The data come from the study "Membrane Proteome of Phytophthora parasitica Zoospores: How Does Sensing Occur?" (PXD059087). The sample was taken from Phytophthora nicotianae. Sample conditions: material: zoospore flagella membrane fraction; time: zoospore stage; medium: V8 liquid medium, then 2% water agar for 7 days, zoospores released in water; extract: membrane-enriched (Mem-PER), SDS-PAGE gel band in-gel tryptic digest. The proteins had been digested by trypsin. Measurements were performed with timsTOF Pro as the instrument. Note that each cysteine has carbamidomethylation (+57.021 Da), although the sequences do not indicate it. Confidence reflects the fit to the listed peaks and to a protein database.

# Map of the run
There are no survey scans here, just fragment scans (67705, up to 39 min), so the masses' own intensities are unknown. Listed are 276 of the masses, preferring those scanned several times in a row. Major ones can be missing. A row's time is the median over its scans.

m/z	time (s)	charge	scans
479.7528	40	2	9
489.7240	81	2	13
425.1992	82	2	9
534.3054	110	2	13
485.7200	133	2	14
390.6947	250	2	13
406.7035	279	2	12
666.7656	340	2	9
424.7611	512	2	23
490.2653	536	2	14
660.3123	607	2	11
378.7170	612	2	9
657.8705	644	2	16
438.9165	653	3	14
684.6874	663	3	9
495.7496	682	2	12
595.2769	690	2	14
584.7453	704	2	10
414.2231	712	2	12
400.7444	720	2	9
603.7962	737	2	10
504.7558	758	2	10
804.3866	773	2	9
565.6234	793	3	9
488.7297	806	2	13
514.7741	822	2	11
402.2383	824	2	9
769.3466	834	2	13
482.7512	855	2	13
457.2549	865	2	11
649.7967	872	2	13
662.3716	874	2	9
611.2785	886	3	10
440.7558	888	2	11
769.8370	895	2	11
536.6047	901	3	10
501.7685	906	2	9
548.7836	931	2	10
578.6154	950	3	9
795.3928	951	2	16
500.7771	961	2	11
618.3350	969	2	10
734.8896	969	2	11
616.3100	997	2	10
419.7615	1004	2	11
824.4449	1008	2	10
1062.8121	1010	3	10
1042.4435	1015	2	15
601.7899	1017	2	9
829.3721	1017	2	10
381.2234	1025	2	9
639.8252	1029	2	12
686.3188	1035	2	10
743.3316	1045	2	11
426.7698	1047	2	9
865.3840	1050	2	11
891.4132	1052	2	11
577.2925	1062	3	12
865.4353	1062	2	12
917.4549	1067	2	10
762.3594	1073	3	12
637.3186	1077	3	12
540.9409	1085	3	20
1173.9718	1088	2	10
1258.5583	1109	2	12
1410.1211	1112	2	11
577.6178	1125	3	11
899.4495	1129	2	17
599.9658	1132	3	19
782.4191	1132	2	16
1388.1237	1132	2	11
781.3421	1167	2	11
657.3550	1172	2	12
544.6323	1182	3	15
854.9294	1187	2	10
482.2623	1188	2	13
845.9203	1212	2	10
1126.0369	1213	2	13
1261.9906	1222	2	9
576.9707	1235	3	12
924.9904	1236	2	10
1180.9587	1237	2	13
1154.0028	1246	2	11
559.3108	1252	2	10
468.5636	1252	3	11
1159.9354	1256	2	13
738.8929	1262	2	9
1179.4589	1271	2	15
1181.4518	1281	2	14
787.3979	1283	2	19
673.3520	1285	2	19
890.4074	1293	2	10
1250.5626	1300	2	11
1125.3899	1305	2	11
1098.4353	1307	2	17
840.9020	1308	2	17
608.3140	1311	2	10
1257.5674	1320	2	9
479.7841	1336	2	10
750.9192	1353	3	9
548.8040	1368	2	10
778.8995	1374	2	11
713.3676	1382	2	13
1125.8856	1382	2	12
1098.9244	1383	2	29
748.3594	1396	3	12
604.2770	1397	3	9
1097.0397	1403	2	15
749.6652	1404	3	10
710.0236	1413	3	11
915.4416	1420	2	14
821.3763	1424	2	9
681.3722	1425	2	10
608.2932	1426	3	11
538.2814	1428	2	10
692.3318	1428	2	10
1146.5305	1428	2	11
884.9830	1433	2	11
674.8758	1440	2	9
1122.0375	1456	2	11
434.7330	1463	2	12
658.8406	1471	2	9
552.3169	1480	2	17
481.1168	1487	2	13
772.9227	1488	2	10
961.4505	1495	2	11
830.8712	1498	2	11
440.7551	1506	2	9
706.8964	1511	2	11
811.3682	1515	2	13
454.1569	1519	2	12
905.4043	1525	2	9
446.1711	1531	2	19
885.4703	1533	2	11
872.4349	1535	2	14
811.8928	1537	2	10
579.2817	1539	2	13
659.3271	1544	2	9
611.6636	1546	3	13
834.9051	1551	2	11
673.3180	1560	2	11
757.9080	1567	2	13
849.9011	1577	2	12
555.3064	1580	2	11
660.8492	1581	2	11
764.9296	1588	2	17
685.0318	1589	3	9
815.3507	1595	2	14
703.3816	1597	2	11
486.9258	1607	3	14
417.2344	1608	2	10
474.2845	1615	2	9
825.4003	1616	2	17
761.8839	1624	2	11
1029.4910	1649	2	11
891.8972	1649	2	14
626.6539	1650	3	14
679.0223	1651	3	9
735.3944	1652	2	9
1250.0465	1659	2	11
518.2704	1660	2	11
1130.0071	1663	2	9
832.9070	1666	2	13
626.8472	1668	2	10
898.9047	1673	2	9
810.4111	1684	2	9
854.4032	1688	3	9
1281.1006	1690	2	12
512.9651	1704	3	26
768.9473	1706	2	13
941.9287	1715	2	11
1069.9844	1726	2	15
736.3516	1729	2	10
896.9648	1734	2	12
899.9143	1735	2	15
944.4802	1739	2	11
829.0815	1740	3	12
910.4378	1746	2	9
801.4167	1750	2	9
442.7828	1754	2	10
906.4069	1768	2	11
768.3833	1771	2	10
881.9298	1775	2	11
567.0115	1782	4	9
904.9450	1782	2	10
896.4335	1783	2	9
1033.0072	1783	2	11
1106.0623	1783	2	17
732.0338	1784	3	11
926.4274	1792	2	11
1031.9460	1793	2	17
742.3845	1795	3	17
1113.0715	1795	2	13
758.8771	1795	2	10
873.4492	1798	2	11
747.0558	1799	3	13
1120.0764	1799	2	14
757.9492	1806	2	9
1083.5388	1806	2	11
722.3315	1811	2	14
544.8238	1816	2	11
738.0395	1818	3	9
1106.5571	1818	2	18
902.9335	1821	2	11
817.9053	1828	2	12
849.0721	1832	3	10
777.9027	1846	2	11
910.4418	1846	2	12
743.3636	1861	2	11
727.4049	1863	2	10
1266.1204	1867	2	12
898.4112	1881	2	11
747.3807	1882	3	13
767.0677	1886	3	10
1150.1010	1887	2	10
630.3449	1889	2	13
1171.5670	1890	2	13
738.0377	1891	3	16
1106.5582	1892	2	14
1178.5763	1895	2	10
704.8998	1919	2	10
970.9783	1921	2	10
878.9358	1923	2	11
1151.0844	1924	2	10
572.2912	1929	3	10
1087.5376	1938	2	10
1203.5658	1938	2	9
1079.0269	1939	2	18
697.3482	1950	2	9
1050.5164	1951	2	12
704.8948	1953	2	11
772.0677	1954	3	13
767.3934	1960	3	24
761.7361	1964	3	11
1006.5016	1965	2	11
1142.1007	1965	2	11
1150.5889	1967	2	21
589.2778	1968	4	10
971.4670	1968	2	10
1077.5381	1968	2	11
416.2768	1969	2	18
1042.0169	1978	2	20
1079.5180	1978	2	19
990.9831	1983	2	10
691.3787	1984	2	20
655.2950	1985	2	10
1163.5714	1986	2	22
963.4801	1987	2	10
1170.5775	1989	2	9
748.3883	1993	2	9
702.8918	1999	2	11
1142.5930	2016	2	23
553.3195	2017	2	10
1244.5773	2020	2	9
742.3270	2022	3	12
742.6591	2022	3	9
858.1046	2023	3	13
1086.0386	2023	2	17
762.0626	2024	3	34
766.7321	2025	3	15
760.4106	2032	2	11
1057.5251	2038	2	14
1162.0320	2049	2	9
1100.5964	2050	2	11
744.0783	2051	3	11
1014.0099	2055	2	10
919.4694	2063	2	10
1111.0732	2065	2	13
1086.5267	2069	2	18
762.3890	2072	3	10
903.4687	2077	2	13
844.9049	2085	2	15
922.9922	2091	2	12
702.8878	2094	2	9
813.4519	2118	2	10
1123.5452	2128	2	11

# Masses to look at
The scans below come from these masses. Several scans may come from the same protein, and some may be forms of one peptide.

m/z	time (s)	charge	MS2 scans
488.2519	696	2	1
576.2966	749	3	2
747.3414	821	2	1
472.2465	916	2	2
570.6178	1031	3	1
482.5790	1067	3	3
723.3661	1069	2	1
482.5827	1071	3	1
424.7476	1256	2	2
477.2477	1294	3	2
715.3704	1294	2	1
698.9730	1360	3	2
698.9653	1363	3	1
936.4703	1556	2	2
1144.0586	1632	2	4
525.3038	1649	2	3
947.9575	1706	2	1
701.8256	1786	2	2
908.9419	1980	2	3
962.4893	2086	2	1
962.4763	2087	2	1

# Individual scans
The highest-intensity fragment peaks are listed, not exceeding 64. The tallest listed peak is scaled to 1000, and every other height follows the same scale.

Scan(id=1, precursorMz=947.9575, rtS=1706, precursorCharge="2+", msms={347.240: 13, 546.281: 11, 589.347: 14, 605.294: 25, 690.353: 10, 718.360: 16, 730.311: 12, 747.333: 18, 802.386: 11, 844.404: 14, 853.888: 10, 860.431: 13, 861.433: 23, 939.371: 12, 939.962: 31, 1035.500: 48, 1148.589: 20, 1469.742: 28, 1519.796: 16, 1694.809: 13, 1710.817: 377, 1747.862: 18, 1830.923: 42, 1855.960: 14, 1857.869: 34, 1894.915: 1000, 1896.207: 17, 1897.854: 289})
Putative peptide: LGDM[Oxidation]SLNISTELDTQNK [0.90]
From: Syntaxin-61 (AM587_10015744, W2G4W9)
Fragment ions:
ion	m/z
y5	605.294
y6	718.360
y9	1035.500
y10	1148.589
b7	747.333
b8	860.431
y15-H2O++	853.888
b7-NH3	730.311
prec	1894.915

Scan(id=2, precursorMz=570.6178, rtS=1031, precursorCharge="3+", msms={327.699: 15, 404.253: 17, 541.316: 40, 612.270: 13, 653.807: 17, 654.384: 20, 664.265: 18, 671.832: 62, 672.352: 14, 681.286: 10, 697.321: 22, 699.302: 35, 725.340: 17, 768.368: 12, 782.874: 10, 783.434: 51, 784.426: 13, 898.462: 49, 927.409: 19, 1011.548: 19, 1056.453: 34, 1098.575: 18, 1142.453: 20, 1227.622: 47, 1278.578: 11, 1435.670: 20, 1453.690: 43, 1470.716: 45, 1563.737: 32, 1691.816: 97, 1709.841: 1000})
Putative peptide: [Gln->pyro-Glu]-QKQDESLDELHSAVK [0.99]
From: Syntaxin-61 (AM587_10015744, W2G4W9)
Fragment ions:
ion	m/z
y4	404.253
y5	541.316
y6	654.384
y6++	327.699
y7	783.434
y8	898.462
y9	1011.548
y10	1098.575
y11	1227.622
y12++	671.832
y13	1470.716
b5	612.270
b6	699.302
b8	927.409
b9	1056.453
b11++	653.807
b12++	697.321
b14	1563.737
y13-NH3	1453.690
b6-H2O	681.286
prec	1709.841

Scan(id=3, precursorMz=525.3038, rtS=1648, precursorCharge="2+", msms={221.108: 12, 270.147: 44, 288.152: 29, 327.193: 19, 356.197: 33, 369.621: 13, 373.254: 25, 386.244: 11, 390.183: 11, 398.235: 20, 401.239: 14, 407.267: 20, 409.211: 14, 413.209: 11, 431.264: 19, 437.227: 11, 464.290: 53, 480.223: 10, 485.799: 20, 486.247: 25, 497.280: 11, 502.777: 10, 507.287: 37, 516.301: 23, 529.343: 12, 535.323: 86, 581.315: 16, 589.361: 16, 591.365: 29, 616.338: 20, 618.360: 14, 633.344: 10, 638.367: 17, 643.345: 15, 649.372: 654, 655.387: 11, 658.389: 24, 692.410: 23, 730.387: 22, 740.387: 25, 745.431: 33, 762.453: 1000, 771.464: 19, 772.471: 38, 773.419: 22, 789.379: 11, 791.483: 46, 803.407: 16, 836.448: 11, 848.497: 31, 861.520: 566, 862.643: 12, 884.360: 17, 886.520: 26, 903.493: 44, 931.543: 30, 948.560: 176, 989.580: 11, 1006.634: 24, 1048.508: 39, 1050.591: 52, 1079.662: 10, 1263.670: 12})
Putative peptide: TSVINAGIFK [0.99]
From: Cation-transporting P-type ATPase N-terminal domain-containing protein (L917_19802, W2K3C8)
Fragment ions:
ion	m/z
y3	407.267
y4	464.290
y5	535.323
y6	649.372
y7	762.453
y8	861.520
y8++	431.264
y9	948.560
b3	288.152
b4	401.239
b7	643.345
b9	903.493
y7-NH3	745.431
y9-NH3	931.543
b3-H2O	270.147
b5-H2O	497.280
prec-H2O++	516.301

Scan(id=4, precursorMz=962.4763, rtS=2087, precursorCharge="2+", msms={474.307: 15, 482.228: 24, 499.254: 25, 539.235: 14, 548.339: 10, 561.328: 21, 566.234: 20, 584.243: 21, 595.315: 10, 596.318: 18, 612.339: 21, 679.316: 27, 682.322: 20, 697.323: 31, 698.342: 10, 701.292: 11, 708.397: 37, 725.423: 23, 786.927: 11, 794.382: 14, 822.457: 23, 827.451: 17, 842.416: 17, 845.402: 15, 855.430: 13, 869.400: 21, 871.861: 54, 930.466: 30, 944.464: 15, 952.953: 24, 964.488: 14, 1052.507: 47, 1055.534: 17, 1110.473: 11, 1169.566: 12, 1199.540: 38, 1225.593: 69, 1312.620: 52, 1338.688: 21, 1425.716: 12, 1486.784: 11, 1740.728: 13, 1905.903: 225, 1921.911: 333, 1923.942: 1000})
Putative peptide: QAADIILM[Oxidation]DDNFSSIVR [0.90]
From: Cation-transporting P-type ATPase N-terminal domain-containing protein (L917_19802, W2K3C8)
Fragment ions:
ion	m/z
y4	474.307
y6	708.397
y7	822.457
y9	1052.507
y10	1199.540
y11	1312.620
y12	1425.716
b5	499.254
b6	612.339
b7	725.423
b5-NH3	482.228
b6-NH3	595.315
b8-NH3	855.430
Likely interfering peptide: M[Oxidation]STTFIGNSTAIQEMFK, 2+, precursor 961.46. Ions: b5 584.243, y5 682.322, b6 697.323, y11 1225.593, y12 1338.688

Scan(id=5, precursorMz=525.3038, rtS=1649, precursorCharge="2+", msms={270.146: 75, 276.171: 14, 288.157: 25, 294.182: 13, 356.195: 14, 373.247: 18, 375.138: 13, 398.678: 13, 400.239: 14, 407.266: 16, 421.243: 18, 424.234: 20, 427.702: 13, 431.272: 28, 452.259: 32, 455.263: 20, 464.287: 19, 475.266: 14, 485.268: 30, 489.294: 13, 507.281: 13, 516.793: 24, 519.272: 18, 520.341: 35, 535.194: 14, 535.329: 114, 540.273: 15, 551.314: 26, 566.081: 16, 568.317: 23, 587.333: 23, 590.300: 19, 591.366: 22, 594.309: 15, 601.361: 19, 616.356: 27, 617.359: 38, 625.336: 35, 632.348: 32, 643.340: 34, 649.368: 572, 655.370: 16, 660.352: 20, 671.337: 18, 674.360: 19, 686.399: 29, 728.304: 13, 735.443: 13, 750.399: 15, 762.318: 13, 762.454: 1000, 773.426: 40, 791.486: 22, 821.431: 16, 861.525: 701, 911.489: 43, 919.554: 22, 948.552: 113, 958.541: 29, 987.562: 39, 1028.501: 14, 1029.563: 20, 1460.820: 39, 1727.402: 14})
Same precursor as scan 3 and at about the same time. Shared peaks include that scan's b7, y3, y4, y5, y6, y7, y8 and y9.
Putative peptide: TSVINAGIFK [0.99]
From: Cation-transporting P-type ATPase N-terminal domain-containing protein (L917_19802, W2K3C8)
Fragment ions:
ion	m/z
y2	294.182
y3	407.266
y4	464.287
y5	535.329
y6	649.368
y7	762.454
y8	861.525
y9	948.552
b3	288.157
b7	643.340
y2-H2O	276.171
y6-NH3	632.348
b3-H2O	270.146
b6-H2O	568.317
b7-H2O	625.336
prec-NH3++	516.793
int INAG	356.195

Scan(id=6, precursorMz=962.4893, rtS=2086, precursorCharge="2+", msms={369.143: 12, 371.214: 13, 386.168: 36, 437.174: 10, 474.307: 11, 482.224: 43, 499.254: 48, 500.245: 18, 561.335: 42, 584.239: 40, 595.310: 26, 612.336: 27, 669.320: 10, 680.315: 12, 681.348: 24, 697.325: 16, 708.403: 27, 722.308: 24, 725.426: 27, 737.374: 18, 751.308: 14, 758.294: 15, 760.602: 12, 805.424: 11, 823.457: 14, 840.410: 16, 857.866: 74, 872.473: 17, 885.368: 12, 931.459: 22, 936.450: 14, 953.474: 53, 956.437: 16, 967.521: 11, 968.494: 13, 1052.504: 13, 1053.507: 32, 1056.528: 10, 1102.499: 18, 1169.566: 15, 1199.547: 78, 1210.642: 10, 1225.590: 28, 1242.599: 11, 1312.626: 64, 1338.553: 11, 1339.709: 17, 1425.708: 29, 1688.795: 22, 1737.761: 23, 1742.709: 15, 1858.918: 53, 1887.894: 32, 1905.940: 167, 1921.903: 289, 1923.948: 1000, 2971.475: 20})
Same precursor as scan 4 and at about the same time. Recurring here: that scan's b6, b7, y4, y6, y9, y10, y11 and y12.
Putative peptide: QAADIILM[Oxidation]DDNFSSIVR [0.99]
From: Cation-transporting P-type ATPase N-terminal domain-containing protein (L917_19802, W2K3C8)
Fragment ions:
ion	m/z
y4	474.307
y5	561.335
y6	708.403
y9	1052.504
y10	1199.547
y11	1312.626
y12	1425.708
b4	386.168
b5	499.254
b6	612.336
b7	725.426
b10	1102.499
y7-NH3	805.424
b4-NH3	369.143
b5-NH3	482.224
b6-NH3	595.310
prec-H2O++	953.474
prec	1923.948
Likely interfering peptide: M[Oxidation]STTFIGNSTAIQEMFK, 2+, precursor 961.46. Ions: b4 437.174, b5 584.239, b6 697.325, y11 1225.590

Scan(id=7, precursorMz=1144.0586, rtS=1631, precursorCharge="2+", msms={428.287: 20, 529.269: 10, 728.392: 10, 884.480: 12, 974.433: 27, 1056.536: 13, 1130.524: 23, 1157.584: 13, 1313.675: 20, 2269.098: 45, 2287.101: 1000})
Putative peptide: ASQEIGECVGVTGDGVNDAPALK [0.90]
From: Cation-transporting P-type ATPase N-terminal domain-containing protein (L917_19802, W2K3C8)
Fragment ions:
ion	m/z
y4	428.287
y7	728.392
y9	884.480
y11	1056.536
y12	1157.584
y14	1313.675
b5	529.269
b9	974.433
b11	1130.524
prec	2287.101

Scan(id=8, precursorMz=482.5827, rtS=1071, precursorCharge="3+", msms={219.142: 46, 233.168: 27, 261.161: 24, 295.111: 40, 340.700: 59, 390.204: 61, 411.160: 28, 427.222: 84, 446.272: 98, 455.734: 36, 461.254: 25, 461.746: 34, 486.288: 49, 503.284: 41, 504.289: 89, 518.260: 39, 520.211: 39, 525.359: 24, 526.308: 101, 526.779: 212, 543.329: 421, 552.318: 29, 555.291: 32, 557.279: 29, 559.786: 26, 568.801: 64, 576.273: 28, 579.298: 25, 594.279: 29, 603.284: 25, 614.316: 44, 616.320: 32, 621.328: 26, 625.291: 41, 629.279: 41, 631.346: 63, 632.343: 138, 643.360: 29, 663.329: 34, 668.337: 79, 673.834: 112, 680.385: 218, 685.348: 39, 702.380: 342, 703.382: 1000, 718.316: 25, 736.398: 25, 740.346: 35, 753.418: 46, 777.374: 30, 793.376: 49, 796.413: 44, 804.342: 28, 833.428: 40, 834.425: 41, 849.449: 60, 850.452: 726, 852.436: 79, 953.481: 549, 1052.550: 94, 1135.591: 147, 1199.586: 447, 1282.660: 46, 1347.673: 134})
Putative peptide: VFM[Oxidation]VTGDHPLTGR [0.99]
From: Cation-transporting P-type ATPase N-terminal domain-containing protein (L917_19802, W2K3C8)
Fragment ions:
ion	m/z
y4	446.272
y5	543.329
y6	680.385
y6++	340.700
y8	852.436
y9	953.481
y10	1052.550
y10++	526.779
y11	1199.586
y12++	673.834
b10++	557.279
y8-H2O	834.425
y10-NH3++	518.260
y11-CH4SO	1135.591
y12-CH4SO	1282.660
int TGDH	411.160
Likely interfering peptide: LFAQLNEK, 2+, precursor 481.77. Ions: b2 261.161, y4 503.284, y5 631.346, y6 702.380, y7 849.449

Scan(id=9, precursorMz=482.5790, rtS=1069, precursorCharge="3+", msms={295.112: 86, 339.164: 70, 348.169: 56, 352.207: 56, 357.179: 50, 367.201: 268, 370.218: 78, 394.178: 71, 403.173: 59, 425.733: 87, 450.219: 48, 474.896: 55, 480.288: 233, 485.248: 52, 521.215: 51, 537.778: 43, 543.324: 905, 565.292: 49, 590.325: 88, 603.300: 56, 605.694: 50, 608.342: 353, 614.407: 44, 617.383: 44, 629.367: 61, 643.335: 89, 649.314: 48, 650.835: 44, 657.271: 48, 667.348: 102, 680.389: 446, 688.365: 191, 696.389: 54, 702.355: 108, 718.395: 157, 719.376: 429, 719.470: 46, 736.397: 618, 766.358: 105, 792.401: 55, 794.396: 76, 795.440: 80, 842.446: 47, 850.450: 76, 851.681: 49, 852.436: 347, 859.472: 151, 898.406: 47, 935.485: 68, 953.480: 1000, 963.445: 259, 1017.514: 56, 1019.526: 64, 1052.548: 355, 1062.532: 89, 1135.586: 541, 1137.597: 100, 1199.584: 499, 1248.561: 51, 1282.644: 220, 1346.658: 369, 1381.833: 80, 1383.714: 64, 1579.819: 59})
The same precursor as scan 8 and at about the same time. The peaks in common include scan 8's y5, y6, y8, y9, y10 and y11.
Putative peptide: VFM[Oxidation]VTGDHPLTGR [0.99]
From: Cation-transporting P-type ATPase N-terminal domain-containing protein (L917_19802, W2K3C8)
Fragment ions:
ion	m/z
y5	543.324
y6	680.389
y8	852.436
y9	953.480
y10	1052.548
y11	1199.584
y12	1346.658
b3	394.178
b7	766.358
y9-H2O	935.485
y11-CH4SO	1135.586
int FM[Oxidation]	295.112

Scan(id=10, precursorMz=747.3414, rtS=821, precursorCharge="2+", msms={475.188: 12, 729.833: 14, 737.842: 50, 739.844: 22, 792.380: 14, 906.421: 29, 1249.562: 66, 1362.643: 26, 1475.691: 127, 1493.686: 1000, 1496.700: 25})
Putative peptide: MLDDLNDDTDKAK [0.90]
From: Syntaxin-61 (AM587_10015744, W2G4W9)
Fragment ions:
ion	m/z
y7	792.380
y8	906.421
y11	1249.562
y12	1362.643
b4	475.188
prec	1493.686

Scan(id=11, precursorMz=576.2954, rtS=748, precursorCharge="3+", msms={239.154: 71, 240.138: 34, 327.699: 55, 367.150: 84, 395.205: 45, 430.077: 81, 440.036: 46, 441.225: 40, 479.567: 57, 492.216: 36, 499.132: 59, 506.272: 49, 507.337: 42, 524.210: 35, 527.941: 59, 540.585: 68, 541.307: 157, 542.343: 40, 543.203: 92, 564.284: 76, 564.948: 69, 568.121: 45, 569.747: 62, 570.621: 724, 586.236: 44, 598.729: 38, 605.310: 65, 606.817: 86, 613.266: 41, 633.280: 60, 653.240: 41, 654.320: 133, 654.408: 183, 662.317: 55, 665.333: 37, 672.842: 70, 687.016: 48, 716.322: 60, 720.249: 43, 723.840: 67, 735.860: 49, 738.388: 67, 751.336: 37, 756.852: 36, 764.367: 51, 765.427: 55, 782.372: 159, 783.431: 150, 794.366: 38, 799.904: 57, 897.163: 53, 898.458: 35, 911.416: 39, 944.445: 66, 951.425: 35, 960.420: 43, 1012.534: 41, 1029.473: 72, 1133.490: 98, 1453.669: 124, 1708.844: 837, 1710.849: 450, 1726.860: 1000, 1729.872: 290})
Compared with scan 2, the neutral mass is about 17.03 Da heavier. Recurring here: scan 2's y5, y6++, y7 and y8. Moved by the same mass, divided by the ion's charge: that scan's b6 to 716.322, b8 to 944.445, b11++ to 662.317.
Putative peptide: QKQDESLDELHSAVK [0.99]
From: Syntaxin-61 (AM587_10015744, W2G4W9)
Fragment ions:
ion	m/z
y5	541.307
y6++	327.699
y7	783.431
y8	898.458
y9++	506.272
y13++	735.860
y14++	799.904
b6	716.322
b8	944.445
b11++	662.317
y7-H2O	765.427
y8-NH3++	441.225
y11-H2O++	605.310
y13-NH3	1453.669
b2-H2O	239.154
b2-NH3	240.138
b14-NH3++	782.372
prec-NH3+++	570.621
prec	1726.860
int HSAV	395.205

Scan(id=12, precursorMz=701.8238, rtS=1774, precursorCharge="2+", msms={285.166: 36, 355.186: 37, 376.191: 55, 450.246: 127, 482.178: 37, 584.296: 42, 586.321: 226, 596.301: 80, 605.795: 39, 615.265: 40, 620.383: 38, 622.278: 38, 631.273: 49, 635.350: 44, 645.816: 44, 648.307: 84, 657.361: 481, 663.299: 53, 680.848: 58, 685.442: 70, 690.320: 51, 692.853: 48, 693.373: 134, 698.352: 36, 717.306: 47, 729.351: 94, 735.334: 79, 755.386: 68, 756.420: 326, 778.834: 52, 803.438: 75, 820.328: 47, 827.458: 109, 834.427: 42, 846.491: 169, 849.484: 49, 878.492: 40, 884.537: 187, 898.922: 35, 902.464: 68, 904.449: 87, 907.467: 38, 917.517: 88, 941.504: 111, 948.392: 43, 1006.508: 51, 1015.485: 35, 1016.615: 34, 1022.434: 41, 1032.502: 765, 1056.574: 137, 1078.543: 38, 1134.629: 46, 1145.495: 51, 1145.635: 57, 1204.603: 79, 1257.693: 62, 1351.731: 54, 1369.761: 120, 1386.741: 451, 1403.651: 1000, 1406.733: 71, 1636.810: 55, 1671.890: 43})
Putative peptide: GGEQEFGTFFQR [0.60]; alternatively anything else [0.40]
From: Uncharacterized protein (AM588_10008086, A0A0W8DEF1), if the peptide is right
Fragment ions:
ion	m/z
y3	450.246
y5	698.352
y6	755.386
y7	902.464
y2-H2O	285.166

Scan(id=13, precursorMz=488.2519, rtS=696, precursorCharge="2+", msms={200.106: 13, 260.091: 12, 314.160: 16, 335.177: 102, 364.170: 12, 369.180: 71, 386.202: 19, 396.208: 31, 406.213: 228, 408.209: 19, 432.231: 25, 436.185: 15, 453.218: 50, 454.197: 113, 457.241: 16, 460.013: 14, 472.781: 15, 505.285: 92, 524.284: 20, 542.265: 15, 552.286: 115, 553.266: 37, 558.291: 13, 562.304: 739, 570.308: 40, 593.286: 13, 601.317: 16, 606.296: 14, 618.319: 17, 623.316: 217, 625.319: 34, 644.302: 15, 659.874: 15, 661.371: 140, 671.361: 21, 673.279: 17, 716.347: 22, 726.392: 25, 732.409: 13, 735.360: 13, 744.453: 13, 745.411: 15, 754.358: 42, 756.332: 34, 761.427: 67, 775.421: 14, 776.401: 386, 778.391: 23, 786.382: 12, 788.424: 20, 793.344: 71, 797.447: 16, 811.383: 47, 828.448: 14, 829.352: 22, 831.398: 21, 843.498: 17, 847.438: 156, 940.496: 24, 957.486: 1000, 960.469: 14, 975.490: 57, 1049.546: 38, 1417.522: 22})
Putative peptide: QADVGVAMGK [0.99]
From: Cation-transporting P-type ATPase N-terminal domain-containing protein (L917_19802, W2K3C8)
Fragment ions:
ion	m/z
y3	335.177
y4	406.213
y5	505.285
y6	562.304
y7	661.371
y8	776.401
y9	847.438
b2	200.106
b5-H2O	453.218
b5-NH3	454.197
b6-H2O	552.286
b6-NH3	553.266
b7-H2O	623.316
b8-H2O	754.358
b9-H2O	811.383

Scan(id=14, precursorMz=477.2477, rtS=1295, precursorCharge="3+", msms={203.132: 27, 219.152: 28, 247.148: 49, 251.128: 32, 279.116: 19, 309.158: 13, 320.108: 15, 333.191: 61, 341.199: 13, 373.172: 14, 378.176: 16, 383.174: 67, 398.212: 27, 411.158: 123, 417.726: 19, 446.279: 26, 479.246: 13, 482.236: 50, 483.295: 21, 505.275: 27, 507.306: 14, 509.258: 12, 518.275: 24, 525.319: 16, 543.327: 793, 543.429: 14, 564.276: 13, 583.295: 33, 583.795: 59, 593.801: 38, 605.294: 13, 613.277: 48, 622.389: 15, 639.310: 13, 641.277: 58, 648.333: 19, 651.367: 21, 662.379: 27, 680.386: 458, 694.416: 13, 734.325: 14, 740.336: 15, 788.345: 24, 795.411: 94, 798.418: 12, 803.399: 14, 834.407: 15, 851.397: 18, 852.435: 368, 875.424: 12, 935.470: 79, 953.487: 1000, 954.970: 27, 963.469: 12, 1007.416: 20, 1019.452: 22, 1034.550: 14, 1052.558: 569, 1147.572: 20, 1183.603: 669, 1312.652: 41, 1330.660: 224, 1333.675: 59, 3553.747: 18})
Relative to scan 9, the neutral mass is about 15.99 Da lighter. Shared peaks include that scan's y5, y6, y8, y9 and y10. Moved by the same mass: that scan's y11 to 1183.603, y12 to 1330.660.
Putative peptide: VFMVTGDHPLTGR [0.99]
From: Cation-transporting P-type ATPase N-terminal domain-containing protein (L917_19802, W2K3C8)
Fragment ions:
ion	m/z
y3	333.191
y4	446.279
y5	543.327
y6	680.386
y7	795.411
y7++	398.212
y8	852.435
y9	953.487
y10	1052.558
y11	1183.603
y12	1330.660
b2	247.148
y5-H2O	525.319
y6-H2O	662.379
y8-H2O	834.407
y9-H2O	935.470
y10-H2O	1034.550
y10-NH3++	518.275
y11-H2O++	583.295
y11-NH3++	583.795
y12-H2O	1312.652
a2	219.152
int FM	279.116
int VTGD	373.172

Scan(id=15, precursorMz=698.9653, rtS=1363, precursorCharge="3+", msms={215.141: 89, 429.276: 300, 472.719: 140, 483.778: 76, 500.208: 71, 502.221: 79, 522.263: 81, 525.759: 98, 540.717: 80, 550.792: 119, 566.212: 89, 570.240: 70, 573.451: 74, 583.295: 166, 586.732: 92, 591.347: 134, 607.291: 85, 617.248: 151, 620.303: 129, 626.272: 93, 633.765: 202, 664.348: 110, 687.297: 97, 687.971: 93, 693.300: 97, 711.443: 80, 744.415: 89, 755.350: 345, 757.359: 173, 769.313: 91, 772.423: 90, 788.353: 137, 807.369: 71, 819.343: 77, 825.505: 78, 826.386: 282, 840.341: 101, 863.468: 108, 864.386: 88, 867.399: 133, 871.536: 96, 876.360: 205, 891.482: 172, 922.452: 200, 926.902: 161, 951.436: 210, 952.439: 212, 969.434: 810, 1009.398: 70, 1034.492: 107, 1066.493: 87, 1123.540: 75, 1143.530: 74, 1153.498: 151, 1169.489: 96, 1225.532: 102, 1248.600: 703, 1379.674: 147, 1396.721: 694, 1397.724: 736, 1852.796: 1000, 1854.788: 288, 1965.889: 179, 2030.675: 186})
Putative peptide: EITEDEHGGEATAGDFFNR [0.90]
From: Uncharacterized protein (AM588_10008086, A0A0W8DEF1)
Fragment ions:
ion	m/z
y4	583.295
y6	755.350
y7	826.386
y16++	876.360
y17	1852.796
y17++	926.902
y18	1965.889
b5-H2O	570.240
b12-H2O++	626.272
a2	215.141
prec-NH3+++	693.300

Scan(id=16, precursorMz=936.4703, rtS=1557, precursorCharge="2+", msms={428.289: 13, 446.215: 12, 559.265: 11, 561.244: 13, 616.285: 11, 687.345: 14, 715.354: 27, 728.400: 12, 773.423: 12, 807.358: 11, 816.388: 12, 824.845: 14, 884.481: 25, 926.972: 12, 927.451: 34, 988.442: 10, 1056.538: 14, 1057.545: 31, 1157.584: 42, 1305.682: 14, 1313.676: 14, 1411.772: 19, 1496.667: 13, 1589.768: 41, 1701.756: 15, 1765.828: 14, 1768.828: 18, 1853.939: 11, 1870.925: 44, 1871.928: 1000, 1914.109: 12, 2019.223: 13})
Relative to scan 7, the neutral mass is about 415.18 Da lighter. Recurring here: scan 7's y4, y7, y9, y11, y12 and y14. Shifted by that mass: scan 7's b9 to 559.265 (b5 here), b11 to 715.354 (b7 here).
Putative peptide: IGECVGVTGDGVNDAPALK [0.90]
From: Cation-transporting P-type ATPase N-terminal domain-containing protein (L917_19802, W2K3C8)
Fragment ions:
ion	m/z
y4	428.289
y7	728.400
y9	884.481
y11	1056.538
y12	1157.584
y14	1313.676
b5	559.265
b6	616.285
b7	715.354
b8	816.388
b10	988.442
prec-H2O++	927.451
prec	1871.928

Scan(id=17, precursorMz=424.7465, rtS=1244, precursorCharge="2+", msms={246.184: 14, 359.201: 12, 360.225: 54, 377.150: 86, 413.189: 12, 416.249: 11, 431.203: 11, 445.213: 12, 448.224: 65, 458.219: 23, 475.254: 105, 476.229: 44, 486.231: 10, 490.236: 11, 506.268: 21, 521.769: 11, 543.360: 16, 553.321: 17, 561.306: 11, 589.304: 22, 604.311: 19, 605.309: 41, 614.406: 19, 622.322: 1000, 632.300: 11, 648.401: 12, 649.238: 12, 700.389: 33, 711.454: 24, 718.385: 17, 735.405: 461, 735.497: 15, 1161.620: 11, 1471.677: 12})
Putative peptide: IIFDNVK [0.95]
From: Cation-transporting P-type ATPase N-terminal domain-containing protein (L917_19802, W2K3C8)
Fragment ions:
ion	m/z
y2	246.184
y3	360.225
y4	475.254
y5	622.322
y6	735.405
y5-H2O	604.311
y6-NH3	718.385
y6-H2O++	359.201
int FDN	377.150

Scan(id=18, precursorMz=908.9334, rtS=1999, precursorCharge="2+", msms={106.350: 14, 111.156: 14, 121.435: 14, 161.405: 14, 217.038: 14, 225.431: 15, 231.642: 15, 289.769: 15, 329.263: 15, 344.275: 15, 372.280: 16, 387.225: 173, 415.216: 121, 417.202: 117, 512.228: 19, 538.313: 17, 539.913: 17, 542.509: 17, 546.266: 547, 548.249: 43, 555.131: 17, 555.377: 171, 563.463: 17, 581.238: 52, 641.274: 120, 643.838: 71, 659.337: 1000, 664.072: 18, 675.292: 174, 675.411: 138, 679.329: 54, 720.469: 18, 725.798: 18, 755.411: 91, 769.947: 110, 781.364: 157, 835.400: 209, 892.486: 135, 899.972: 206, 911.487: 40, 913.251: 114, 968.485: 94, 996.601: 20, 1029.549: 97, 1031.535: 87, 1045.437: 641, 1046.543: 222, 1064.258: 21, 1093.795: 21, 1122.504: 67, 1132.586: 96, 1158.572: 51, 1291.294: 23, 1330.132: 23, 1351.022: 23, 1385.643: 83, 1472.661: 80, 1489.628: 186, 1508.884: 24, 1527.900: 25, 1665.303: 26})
Putative peptide: [Acetyl]-ATLSDEEQELIQQDR [0.25]; alternatively anything else [0.75]
From: Uncharacterized protein (AM588_10008086, A0A0W8DEF1), if the peptide is right
Fragment ions:
ion	m/z
y4	546.266
y5	659.337
y8	1029.549
y9	1158.572
b4	415.216
b9	1045.437
y6-NH3	755.411
y11-NH3	1385.643
y12-NH3	1472.661
b5-H2O	512.228
b6-H2O	641.274
a4	387.225

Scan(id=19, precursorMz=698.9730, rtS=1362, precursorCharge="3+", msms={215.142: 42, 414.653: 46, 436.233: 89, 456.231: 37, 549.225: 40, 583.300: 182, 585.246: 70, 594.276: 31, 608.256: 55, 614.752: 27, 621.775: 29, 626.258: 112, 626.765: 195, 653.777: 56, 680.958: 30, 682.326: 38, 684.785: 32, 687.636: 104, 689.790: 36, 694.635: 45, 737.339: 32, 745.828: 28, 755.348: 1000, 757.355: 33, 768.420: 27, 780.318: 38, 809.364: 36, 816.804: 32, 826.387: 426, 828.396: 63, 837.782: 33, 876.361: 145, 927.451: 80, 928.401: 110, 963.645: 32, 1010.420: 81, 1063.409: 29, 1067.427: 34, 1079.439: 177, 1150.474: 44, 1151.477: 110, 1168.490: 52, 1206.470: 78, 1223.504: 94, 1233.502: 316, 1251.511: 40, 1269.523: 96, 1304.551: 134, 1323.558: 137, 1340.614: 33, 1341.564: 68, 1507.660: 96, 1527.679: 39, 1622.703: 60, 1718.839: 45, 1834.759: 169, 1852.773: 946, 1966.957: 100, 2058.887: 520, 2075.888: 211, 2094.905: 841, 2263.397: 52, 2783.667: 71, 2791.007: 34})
The same precursor as scan 15 and at about the same time. Shared peaks include scan 15's y4, y6, y7, y16++ and y17.
Putative peptide: EITEDEHGGEATAGDFFNR [0.99]
From: Uncharacterized protein (AM588_10008086, A0A0W8DEF1)
Fragment ions:
ion	m/z
y3	436.233
y4	583.300
y6	755.348
y7	826.387
y14	1507.660
y15	1622.703
y16++	876.361
y17	1852.773
b10++	549.225
b11	1168.490
b12	1269.523
y6-H2O	737.339
y7-NH3	809.364
y14-NH3++	745.828
y17-H2O	1834.759
b10-H2O	1079.439
b11-H2O	1150.474
b12-H2O	1251.511
b12-H2O++	626.258
a2	215.142
prec	2094.905

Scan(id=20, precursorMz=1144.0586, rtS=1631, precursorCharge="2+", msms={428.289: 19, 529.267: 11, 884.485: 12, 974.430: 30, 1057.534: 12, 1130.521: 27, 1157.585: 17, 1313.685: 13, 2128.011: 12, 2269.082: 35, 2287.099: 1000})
The same precursor as scan 7 and at about the same time. The peaks in common include scan 7's b5, b9, b11, y4, y9, y12 and y14.
Putative peptide: ASQEIGECVGVTGDGVNDAPALK [0.60]; alternatively anything else [0.40]
From: Cation-transporting P-type ATPase N-terminal domain-containing protein (L917_19802, W2K3C8), if the peptide is right
Fragment ions:
ion	m/z
y4	428.289
y9	884.485
y12	1157.585
y14	1313.685
b5	529.267
b9	974.430
b11	1130.521
prec	2287.099

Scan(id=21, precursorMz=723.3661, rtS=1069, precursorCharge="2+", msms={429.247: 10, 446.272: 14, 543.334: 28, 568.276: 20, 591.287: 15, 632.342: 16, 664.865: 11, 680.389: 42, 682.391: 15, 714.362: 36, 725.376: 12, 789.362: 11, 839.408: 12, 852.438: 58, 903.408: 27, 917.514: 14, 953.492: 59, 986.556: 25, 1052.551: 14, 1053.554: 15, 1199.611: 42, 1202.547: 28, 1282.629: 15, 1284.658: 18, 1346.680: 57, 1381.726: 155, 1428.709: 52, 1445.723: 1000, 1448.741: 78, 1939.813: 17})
The same neutral mass as scan 9, at another charge and at about the same time. Recurring here: that scan's y5, y6, y8, y9, y10, y11 and y12.
Putative peptide: VFM[Oxidation]VTGDHPLTGR [0.99]
From: Cation-transporting P-type ATPase N-terminal domain-containing protein (L917_19802, W2K3C8)
Fragment ions:
ion	m/z
y4	446.272
y5	543.334
y6	680.389
y8	852.438
y9	953.492
y10	1052.551
y11	1199.611
y12	1346.680
b8	903.408
y4-NH3	429.247
y11-H2O++	591.287
b8-CH4SO	839.408
prec-H2O++	714.362
prec	1445.723
y10 13C	1053.554

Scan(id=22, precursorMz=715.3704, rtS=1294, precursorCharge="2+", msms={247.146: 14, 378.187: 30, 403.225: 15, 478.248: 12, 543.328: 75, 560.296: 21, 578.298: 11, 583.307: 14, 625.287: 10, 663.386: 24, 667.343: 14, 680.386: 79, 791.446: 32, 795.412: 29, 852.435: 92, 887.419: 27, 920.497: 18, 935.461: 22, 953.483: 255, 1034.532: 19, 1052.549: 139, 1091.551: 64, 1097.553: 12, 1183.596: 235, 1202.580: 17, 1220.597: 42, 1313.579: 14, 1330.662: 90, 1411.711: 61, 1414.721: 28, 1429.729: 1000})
Same neutral mass as scan 14, at another charge and at about the same time. Shared peaks include that scan's y5, y6, y7, y8, y9, y10, y11 and y12.
Putative peptide: VFMVTGDHPLTGR [0.99]
From: Cation-transporting P-type ATPase N-terminal domain-containing protein (L917_19802, W2K3C8)
Fragment ions:
ion	m/z
y5	543.328
y6	680.386
y7	795.412
y8	852.435
y9	953.483
y10	1052.549
y11	1183.596
y12	1330.662
b2	247.146
b3	378.187
b5	578.298
b8	887.419
b10	1097.553
y9-H2O	935.461
y10-H2O	1034.532
b5-H2O	560.296
prec	1429.729

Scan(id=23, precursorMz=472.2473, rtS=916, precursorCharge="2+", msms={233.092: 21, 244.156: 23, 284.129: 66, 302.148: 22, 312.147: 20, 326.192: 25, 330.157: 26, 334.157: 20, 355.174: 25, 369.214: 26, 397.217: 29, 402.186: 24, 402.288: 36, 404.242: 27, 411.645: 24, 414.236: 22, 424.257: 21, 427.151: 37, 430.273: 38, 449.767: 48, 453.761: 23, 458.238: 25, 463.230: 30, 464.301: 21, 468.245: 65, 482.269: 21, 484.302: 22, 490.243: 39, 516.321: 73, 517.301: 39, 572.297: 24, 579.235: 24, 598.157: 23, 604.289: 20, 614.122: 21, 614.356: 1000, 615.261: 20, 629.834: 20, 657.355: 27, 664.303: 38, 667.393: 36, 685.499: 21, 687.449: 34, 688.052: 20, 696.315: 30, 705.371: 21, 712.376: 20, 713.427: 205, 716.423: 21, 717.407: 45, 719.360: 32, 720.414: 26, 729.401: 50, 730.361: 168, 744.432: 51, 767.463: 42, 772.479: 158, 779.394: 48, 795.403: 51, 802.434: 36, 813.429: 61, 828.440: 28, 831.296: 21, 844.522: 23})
Putative peptide: DDVPDAIAK [0.70]; alternatively anything else [0.30]
From: Cation-transporting P-type ATPase N-terminal domain-containing protein (L917_19802, W2K3C8), if the peptide is right
Fragment ions:
ion	m/z
y5	517.301
y6	614.356
y7	713.427
y8	828.440
prec-H2O++	463.230
int PDAIA	468.245

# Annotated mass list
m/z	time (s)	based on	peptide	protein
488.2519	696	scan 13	QADVGVAMGK	Cation-transporting P-type ATPase N-terminal domain-containing protein (W2K3C8)
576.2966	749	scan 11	QKQDESLDELHSAVK	Syntaxin-61 (W2G4W9)
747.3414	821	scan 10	MLDDLNDDTDKAK	Syntaxin-61 (W2G4W9)
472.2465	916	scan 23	DDVPDAIAK (uncertain)	Cation-transporting P-type ATPase N-terminal domain-containing protein (W2K3C8), if the peptide is right
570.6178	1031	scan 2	[Gln->pyro-Glu]-QKQDESLDELHSAVK	Syntaxin-61 (W2G4W9)
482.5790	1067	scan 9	VFM[Oxidation]VTGDHPLTGR	Cation-transporting P-type ATPase N-terminal domain-containing protein (W2K3C8)
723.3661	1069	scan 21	VFM[Oxidation]VTGDHPLTGR	Cation-transporting P-type ATPase N-terminal domain-containing protein (W2K3C8)
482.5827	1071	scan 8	VFM[Oxidation]VTGDHPLTGR	Cation-transporting P-type ATPase N-terminal domain-containing protein (W2K3C8)
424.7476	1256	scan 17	IIFDNVK	Cation-transporting P-type ATPase N-terminal domain-containing protein (W2K3C8)
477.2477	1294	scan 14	VFMVTGDHPLTGR	Cation-transporting P-type ATPase N-terminal domain-containing protein (W2K3C8)
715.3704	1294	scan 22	VFMVTGDHPLTGR	Cation-transporting P-type ATPase N-terminal domain-containing protein (W2K3C8)
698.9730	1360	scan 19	EITEDEHGGEATAGDFFNR	Uncharacterized protein (A0A0W8DEF1)
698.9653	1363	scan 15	EITEDEHGGEATAGDFFNR	Uncharacterized protein (A0A0W8DEF1)
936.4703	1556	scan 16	IGECVGVTGDGVNDAPALK	Cation-transporting P-type ATPase N-terminal domain-containing protein (W2K3C8)
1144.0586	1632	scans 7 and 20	ASQEIGECVGVTGDGVNDAPALK	Cation-transporting P-type ATPase N-terminal domain-containing protein (W2K3C8)
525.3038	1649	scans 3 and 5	TSVINAGIFK	Cation-transporting P-type ATPase N-terminal domain-containing protein (W2K3C8)
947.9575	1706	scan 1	LGDM[Oxidation]SLNISTELDTQNK	Syntaxin-61 (W2G4W9)
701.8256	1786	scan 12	GGEQEFGTFFQR (uncertain)	Uncharacterized protein (A0A0W8DEF1), if the peptide is right
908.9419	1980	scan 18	[Acetyl]-ATLSDEEQELIQQDR (only a guess)	Uncharacterized protein (A0A0W8DEF1), if the peptide is right
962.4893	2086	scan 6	QAADIILM[Oxidation]DDNFSSIVR	Cation-transporting P-type ATPase N-terminal domain-containing protein (W2K3C8)
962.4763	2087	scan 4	QAADIILM[Oxidation]DDNFSSIVR	Cation-transporting P-type ATPase N-terminal domain-containing protein (W2K3C8)

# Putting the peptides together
- Scans 1, 2, 10 and 11: 3 peptides of Syntaxin-61 (AM587_10015744, W2G4W9). These scans cover residues 41-55 and 57-86 of its 129 residues.
- Scans 3, 4, 5, 6, 7, 8, 9, 13, 14, 16, 17, 21 and 22: 7 peptides of Cation-transporting P-type ATPase N-terminal domain-containing protein (L917_19802, W2K3C8). These scans cover residues 661-673, 753-785, 793-809, 816-822 and 991-1000 of its 1076 residues. Scans 20 and 23 may belong here too.